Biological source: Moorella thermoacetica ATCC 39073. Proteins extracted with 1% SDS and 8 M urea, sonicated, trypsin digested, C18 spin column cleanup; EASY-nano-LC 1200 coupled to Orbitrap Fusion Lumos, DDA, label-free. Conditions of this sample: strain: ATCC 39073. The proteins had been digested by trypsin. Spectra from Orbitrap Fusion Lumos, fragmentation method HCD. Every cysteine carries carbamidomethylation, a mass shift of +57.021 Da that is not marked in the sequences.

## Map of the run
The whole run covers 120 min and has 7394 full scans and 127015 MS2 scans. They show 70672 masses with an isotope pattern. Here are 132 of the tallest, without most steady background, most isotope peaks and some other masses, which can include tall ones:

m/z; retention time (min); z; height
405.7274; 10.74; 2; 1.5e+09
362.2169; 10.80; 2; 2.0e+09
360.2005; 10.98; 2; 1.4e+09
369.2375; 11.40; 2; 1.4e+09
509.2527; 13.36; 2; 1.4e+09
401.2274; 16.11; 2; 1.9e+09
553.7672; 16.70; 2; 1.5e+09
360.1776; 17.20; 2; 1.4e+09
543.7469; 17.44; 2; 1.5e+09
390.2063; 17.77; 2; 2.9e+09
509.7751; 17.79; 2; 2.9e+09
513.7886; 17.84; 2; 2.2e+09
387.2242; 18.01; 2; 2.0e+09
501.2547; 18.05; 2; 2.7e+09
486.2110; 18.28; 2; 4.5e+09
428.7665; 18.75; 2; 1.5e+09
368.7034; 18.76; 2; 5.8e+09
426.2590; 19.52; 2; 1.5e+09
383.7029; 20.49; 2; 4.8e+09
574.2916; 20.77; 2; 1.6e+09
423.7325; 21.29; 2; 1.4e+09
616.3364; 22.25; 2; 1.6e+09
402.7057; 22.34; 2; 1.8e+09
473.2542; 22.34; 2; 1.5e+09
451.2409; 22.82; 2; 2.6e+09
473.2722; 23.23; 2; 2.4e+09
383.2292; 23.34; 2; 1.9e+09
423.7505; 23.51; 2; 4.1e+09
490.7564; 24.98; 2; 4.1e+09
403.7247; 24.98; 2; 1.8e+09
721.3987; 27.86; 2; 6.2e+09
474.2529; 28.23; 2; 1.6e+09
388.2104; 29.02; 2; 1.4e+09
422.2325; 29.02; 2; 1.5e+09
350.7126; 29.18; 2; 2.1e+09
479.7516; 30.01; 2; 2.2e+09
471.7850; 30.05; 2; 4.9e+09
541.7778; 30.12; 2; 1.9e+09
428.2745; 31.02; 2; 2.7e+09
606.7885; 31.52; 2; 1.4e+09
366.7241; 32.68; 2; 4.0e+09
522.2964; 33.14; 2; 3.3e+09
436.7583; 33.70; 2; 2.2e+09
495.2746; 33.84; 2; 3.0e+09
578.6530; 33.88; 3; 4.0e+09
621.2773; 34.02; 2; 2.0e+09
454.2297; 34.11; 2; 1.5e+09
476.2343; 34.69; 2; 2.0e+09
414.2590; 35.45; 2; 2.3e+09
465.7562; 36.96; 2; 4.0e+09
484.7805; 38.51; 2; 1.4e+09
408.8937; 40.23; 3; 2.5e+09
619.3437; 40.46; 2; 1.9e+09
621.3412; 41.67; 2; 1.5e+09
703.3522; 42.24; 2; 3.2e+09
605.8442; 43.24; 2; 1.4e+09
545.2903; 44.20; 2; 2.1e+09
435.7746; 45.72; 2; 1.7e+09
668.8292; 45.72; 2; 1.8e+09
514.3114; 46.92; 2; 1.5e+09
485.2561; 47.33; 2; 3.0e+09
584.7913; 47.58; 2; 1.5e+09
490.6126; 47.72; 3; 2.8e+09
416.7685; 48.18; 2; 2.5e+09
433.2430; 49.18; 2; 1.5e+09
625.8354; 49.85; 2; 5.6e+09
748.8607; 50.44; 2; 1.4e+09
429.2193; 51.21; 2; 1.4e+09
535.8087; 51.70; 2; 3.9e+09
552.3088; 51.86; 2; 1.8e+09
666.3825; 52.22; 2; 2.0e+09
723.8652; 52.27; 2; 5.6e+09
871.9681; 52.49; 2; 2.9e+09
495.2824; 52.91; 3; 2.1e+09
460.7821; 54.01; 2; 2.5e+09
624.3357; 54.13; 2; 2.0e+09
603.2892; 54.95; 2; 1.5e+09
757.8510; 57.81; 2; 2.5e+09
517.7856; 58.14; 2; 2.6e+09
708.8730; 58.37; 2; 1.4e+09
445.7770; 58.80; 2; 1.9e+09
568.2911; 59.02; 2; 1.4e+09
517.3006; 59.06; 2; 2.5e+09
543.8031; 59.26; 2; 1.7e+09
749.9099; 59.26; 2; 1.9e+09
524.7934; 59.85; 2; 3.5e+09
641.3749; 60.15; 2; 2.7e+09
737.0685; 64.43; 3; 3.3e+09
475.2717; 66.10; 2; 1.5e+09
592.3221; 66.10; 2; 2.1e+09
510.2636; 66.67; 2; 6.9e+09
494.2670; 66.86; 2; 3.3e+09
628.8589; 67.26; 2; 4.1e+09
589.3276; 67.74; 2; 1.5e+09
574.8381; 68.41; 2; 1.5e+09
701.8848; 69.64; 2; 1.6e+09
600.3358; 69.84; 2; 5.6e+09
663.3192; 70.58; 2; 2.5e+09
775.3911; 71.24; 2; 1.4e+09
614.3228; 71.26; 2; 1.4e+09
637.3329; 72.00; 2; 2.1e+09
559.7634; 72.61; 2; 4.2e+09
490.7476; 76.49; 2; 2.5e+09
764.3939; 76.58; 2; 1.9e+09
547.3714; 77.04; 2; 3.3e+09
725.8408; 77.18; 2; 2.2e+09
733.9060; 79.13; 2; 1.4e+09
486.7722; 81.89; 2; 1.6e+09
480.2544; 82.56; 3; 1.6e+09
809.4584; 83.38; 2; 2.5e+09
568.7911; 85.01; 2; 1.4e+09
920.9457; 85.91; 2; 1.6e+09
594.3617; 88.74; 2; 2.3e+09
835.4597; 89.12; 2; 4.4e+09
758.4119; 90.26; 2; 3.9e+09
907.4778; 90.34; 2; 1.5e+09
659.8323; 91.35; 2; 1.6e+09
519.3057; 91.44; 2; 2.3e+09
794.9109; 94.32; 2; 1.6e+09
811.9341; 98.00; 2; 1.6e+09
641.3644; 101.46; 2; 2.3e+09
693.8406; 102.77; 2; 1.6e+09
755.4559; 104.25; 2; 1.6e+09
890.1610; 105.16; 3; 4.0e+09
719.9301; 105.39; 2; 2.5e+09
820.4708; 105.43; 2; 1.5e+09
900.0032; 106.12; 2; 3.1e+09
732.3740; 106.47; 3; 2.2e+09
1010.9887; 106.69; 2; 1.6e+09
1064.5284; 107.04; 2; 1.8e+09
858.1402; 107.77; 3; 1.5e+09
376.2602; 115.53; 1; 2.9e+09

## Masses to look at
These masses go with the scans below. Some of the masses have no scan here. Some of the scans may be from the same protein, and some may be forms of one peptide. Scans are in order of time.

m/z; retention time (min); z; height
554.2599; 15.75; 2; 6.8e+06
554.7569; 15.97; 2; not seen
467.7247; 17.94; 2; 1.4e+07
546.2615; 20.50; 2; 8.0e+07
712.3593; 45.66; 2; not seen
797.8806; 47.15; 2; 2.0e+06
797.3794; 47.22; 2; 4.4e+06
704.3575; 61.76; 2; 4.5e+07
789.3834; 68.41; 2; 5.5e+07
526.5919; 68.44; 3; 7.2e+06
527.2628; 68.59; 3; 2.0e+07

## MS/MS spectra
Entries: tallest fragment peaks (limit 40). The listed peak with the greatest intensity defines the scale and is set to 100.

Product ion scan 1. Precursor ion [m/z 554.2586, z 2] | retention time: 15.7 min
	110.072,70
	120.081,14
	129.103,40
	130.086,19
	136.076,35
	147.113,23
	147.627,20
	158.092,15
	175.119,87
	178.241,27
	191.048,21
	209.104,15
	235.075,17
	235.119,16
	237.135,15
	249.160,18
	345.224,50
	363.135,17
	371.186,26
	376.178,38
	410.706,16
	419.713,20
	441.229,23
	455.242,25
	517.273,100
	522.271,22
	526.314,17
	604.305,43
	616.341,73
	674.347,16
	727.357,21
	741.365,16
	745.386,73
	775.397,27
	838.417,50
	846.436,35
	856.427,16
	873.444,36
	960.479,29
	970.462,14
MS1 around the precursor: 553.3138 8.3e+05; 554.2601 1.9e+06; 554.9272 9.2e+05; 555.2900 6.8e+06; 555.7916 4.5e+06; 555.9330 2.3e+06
Sequence: M[Oxidation]SQEVGDAVR - confident
Source protein: Methyl-accepting chemotaxis sensory transducer (Moth_0740, Q2RKI1)
Ions assigned: 158.092 y1-NH3, 175.119 y1, 235.075 b2, 345.224 y3, 363.135 b3, 517.273 y5, 616.341 y6, 745.386 y7, 873.444 y8, 960.479 y9

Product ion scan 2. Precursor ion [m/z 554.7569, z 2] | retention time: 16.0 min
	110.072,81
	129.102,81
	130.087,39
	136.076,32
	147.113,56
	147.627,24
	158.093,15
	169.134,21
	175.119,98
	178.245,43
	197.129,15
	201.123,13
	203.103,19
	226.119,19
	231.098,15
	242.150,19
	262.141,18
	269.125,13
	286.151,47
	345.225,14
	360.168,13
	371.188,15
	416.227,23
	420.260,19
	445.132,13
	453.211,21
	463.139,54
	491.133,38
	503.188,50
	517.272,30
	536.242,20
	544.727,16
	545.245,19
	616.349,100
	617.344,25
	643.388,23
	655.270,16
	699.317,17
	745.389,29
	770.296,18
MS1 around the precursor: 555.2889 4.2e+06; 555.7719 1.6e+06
Sequence: M[Oxidation]SQEVGDAVR as its M+1 isotope - fairly confident
Source protein: Methyl-accepting chemotaxis sensory transducer (Moth_0740, Q2RKI1)
Ions assigned: 158.093 y1-NH3, 175.119 y1, 345.225 y3, 517.272 y5, 545.245 precursor-H2O 2+, 616.349 y6, 745.389 y7

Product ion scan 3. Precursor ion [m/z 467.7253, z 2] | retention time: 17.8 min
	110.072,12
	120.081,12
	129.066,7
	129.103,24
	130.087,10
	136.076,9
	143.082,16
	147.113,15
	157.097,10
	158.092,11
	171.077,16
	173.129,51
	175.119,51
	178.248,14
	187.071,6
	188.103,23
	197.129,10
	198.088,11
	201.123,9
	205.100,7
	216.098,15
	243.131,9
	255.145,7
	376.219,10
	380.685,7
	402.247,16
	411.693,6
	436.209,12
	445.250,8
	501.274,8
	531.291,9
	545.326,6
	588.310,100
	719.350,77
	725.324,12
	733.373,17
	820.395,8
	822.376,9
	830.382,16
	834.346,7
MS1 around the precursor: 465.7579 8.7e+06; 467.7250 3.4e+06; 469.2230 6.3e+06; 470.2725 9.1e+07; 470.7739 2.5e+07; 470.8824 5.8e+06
Sequence: NTMGENLR - confident
Source protein: Methyl-accepting chemotaxis sensory transducer (Moth_0740, Q2RKI1)
Ions assigned: 158.092 y1-NH3, 175.119 y1, 187.071 GE internal, 188.103 a2, 198.088 b2-H2O, 216.098 b2, 402.247 y3, 531.291 y4, 588.310 y5, 719.350 y6, 820.395 y7

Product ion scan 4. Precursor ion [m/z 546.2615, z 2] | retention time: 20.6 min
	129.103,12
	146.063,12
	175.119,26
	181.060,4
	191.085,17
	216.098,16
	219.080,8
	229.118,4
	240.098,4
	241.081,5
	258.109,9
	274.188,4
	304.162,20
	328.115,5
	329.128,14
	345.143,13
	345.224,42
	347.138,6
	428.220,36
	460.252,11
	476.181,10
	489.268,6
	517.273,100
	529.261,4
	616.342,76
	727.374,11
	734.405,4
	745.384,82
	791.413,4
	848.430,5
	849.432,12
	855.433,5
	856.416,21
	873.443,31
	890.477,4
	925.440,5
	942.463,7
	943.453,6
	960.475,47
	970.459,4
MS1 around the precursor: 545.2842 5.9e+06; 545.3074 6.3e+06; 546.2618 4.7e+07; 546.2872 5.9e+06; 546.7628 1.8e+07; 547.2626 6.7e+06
Relative to scan 1, the neutral mass is about 15.99 Da lighter. Recurring here: that scan's y1, y3, y5, y6, y7, y8 and y9. Shifted by that mass: that scan's b2 to 219.080, b3 to 347.138.
Sequence: MSQEVGDAVR - confident
Source protein: Methyl-accepting chemotaxis sensory transducer (Moth_0740, Q2RKI1)
Ions assigned: 175.119 y1, 191.085 a2, 216.098 SQ internal, 219.080 b2, 229.118 EV internal, 240.098 QE-H2O internal, 258.109 QE internal, 274.188 y2, 329.128 b3-H2O, 345.143 SQE internal, 345.224 y3, 347.138 b3, 428.220 y8-H2O 2+, 460.252 y4, 476.181 b4, 517.273 y5, 616.342 y6, 727.374 y7-H2O, 745.384 y7, 855.433 y8-H2O, 856.416 y8-NH3, 873.443 y8, 942.463 y9-H2O, 943.453 y9-NH3, 960.475 y9

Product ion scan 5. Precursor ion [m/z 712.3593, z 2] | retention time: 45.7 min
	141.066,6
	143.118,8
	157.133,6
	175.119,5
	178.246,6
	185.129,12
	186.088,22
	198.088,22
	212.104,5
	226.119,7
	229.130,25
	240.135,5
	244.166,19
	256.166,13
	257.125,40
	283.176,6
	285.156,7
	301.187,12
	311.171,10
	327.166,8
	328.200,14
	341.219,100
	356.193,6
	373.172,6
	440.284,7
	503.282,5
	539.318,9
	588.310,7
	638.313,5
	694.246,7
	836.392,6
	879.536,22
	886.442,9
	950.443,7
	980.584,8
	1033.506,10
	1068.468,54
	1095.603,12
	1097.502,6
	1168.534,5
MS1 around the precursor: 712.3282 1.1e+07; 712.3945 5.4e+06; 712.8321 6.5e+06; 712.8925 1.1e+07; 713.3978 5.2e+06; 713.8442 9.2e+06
Sequence: LAAAFNTM[Oxidation]GENLR - fairly confident
Source protein: Methyl-accepting chemotaxis sensory transducer (Moth_0740, Q2RKI1)
Ions assigned: 157.133 a2, 175.119 y1, 185.129 b2, 256.166 b3, 588.310 b6, 836.392 b8, 886.442 y8-CH4SO, 950.443 y8, 1033.506 y9-CH4SO, 1097.502 y9, 1168.534 y10

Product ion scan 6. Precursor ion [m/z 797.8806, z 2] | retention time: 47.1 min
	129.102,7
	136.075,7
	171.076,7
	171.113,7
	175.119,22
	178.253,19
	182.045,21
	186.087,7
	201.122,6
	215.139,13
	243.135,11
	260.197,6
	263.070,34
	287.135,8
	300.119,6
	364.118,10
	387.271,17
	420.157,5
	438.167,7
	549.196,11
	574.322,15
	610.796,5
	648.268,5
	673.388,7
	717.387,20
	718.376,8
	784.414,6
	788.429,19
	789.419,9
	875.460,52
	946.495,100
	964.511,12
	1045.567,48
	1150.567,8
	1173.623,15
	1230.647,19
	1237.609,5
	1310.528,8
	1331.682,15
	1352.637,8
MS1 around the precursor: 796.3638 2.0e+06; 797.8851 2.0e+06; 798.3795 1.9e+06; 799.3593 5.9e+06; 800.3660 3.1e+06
Sequence: DM[Oxidation]TGQVASASQDLVR as its M+1 isotope - confident
Source protein: Methyl-accepting chemotaxis sensory transducer (Moth_0740, Q2RKI1)
Ions assigned: 171.113 VA internal, 175.119 y1, 186.087 GQ internal, 263.070 b2, 287.135 TGQ internal, 300.119 b3-CH4SO, 364.118 b3, 387.271 y3, 549.196 b5, 648.268 b6, 717.387 y6, 788.429 y7, 875.460 y8, 946.495 y9, 1045.567 y10, 1173.623 y11, 1230.647 y12, 1331.682 y13

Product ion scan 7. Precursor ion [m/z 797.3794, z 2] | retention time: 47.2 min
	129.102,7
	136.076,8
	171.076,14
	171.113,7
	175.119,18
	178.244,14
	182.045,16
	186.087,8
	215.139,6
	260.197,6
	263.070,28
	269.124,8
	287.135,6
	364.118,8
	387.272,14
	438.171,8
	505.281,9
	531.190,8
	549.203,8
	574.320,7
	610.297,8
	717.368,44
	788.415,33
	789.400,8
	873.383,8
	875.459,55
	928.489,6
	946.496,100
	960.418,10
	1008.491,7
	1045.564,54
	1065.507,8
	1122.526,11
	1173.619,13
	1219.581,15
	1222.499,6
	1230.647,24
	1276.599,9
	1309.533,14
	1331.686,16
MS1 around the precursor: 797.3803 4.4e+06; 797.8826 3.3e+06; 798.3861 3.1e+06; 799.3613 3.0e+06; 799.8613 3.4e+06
Sequence: DM[Oxidation]TGQVASASQDLVR - confident
Source protein: Methyl-accepting chemotaxis sensory transducer (Moth_0740, Q2RKI1)
Ions assigned: 171.113 VA internal, 175.119 y1, 186.087 GQ internal, 263.070 b2, 269.124 TGQ-H2O internal, 287.135 TGQ internal, 364.118 b3, 387.272 y3, 531.190 b5-H2O, 549.203 b5, 875.459 y8, 928.489 y9-H2O, 946.496 y9, 1045.564 y10, 1173.619 y11, 1230.647 y12, 1331.686 y13

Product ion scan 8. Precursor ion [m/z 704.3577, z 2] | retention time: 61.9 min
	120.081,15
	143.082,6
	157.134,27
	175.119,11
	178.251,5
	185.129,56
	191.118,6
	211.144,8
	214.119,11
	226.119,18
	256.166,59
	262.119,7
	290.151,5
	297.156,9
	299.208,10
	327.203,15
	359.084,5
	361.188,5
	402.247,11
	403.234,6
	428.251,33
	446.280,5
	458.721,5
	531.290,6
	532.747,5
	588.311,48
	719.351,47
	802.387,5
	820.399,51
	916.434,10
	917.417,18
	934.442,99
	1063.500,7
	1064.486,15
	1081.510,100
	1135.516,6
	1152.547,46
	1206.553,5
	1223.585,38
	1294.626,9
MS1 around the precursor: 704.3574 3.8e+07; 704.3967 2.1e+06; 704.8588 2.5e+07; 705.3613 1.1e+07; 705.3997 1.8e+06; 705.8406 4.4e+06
Against scan 5, this peptide measures about 16.00 Da lighter. Shared peaks include that scan's b2, b3, b6 and y1. Moved by the same mass: scan 5's b8 to 820.399, y8 to 934.442, y9 to 1081.510, y10 to 1152.547.
Sequence: LAAAFNTMGENLR - confident
Source protein: Methyl-accepting chemotaxis sensory transducer (Moth_0740, Q2RKI1)
Ions assigned: 120.081 imm F, 143.082 AA internal, 157.134 a2, 175.119 y1, 185.129 b2, 214.119 AAA internal, 256.166 b3, 262.119 FN internal, 290.151 AAF internal, 299.208 a4, 327.203 b4, 361.188 AAAF internal, 402.247 y3, 458.721 y8-H2O 2+, 531.290 y4, 532.747 y9-NH3 2+, 588.311 b6, 719.351 y6, 802.387 b8-H2O, 820.399 b8, 916.434 y8-H2O, 917.417 y8-NH3, 934.442 y8, 1063.500 y9-H2O, 1064.486 y9-NH3, 1081.510 y9, 1135.516 y10-NH3, 1152.547 y10, 1206.553 y11-NH3, 1223.585 y11, 1294.626 y12

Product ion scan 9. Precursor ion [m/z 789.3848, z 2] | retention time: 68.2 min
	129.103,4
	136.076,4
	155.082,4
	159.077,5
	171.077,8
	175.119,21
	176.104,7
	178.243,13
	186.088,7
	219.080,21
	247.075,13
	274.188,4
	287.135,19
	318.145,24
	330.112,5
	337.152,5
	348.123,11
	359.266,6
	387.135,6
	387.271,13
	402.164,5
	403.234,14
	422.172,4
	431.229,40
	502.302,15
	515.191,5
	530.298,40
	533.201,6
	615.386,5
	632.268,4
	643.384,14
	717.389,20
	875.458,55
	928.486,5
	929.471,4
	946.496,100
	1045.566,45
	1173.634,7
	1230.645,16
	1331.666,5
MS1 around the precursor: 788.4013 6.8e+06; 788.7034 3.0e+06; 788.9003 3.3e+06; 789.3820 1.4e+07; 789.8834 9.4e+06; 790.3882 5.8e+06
Against scan 7, the neutral mass is about 15.99 Da lighter. Shared peaks include scan 7's y1, y3, y8, y9, y10, y11 and y12. Shifted by that mass: that scan's b2 to 247.075, b3 to 348.123, b5 to 533.201.
Sequence: DMTGQVASASQDLVR - confident
Source protein: Methyl-accepting chemotaxis sensory transducer (Moth_0740, Q2RKI1)
Ions assigned: 159.077 TG internal, 175.119 y1, 186.088 GQ internal, 219.080 a2, 247.075 b2, 274.188 y2, 287.135 TGQ internal, 330.112 b3-H2O, 348.123 b3, 387.135 b4-H2O, 387.271 y3, 402.164 ASQD internal, 502.302 y4, 515.191 b5-H2O, 533.201 b5, 632.268 b6, 717.389 y6, 875.458 y8, 928.486 y9-H2O, 929.471 y9-NH3, 946.496 y9, 1045.566 y10, 1173.634 y11, 1230.645 y12

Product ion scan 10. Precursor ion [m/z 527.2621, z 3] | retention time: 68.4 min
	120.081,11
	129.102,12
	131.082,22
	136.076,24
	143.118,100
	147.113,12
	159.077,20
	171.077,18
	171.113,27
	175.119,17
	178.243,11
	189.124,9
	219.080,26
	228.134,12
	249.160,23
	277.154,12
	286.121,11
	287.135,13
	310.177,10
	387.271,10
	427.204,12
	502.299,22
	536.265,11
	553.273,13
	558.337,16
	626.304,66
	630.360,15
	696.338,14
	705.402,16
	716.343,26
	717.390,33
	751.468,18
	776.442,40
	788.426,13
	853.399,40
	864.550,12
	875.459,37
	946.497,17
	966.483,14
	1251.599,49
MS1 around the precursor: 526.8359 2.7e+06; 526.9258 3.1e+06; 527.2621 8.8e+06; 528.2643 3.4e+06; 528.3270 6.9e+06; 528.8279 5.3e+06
Sequence: DMTGQVASASQDLVR as its M+2 isotope - confident
Source protein: Methyl-accepting chemotaxis sensory transducer (Moth_0740, Q2RKI1)
Ions assigned: 175.119 y1, 219.080 a2, 287.135 TGQ internal, 387.271 y3, 502.299 y4, 630.360 y5, 717.390 y6, 788.426 y7, 875.459 y8, 946.497 y9

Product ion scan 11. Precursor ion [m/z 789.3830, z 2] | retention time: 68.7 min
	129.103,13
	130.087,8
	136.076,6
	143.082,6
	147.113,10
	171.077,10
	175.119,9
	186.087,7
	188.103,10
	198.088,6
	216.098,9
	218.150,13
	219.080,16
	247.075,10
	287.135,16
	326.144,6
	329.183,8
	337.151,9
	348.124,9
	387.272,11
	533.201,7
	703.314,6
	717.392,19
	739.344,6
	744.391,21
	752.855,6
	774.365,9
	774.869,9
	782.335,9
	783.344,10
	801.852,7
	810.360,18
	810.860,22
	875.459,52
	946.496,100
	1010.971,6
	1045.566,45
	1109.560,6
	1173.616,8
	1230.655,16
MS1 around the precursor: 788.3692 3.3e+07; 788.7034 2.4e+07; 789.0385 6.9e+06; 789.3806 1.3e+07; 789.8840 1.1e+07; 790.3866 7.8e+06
The same precursor as scan 9 and at about the same time. Shared peaks include scan 9's y1, y3, y6, y8, y9, y10, y11 and y12.
Sequence: DMTGQVASASQDLVR - confident
Source protein: Methyl-accepting chemotaxis sensory transducer (Moth_0740, Q2RKI1)
Ions assigned: 175.119 y1, 186.087 GQ internal, 188.103 SQ-CO internal, 198.088 SQ-H2O internal, 216.098 SQ internal, 219.080 a2, 247.075 b2, 287.135 TGQ internal, 329.183 VASA internal, 348.124 b3, 387.272 y3, 533.201 b5, 703.314 b7, 717.392 y6, 875.459 y8, 946.496 y9, 1045.566 y10, 1173.616 y11, 1230.655 y12

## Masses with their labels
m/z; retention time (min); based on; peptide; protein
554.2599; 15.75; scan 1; M[Oxidation]SQEVGDAVR; Methyl-accepting chemotaxis sensory transducer (Q2RKI1)
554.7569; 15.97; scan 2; M[Oxidation]SQEVGDAVR as its M+1 isotope; Methyl-accepting chemotaxis sensory transducer (Q2RKI1)
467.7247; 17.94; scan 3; NTMGENLR; Methyl-accepting chemotaxis sensory transducer (Q2RKI1)
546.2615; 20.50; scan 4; MSQEVGDAVR; Methyl-accepting chemotaxis sensory transducer (Q2RKI1)
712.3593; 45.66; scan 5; LAAAFNTM[Oxidation]GENLR; Methyl-accepting chemotaxis sensory transducer (Q2RKI1)
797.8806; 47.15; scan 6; DM[Oxidation]TGQVASASQDLVR as its M+1 isotope; Methyl-accepting chemotaxis sensory transducer (Q2RKI1)
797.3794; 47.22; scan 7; DM[Oxidation]TGQVASASQDLVR; Methyl-accepting chemotaxis sensory transducer (Q2RKI1)
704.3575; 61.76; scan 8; LAAAFNTMGENLR; Methyl-accepting chemotaxis sensory transducer (Q2RKI1)
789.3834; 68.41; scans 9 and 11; DMTGQVASASQDLVR; Methyl-accepting chemotaxis sensory transducer (Q2RKI1)
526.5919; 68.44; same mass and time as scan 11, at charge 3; DMTGQVASASQDLVR; Methyl-accepting chemotaxis sensory transducer (Q2RKI1)
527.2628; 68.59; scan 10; DMTGQVASASQDLVR as its M+2 isotope; Methyl-accepting chemotaxis sensory transducer (Q2RKI1)

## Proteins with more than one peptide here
- Scans 1, 2, 3, 4, 5, 6, 7, 8, 9, 10 and 11: 4 peptides of Methyl-accepting chemotaxis sensory transducer (Moth_0740, Q2RKI1). These scans cover residues 275-287 and 295-319 of its 596 residues.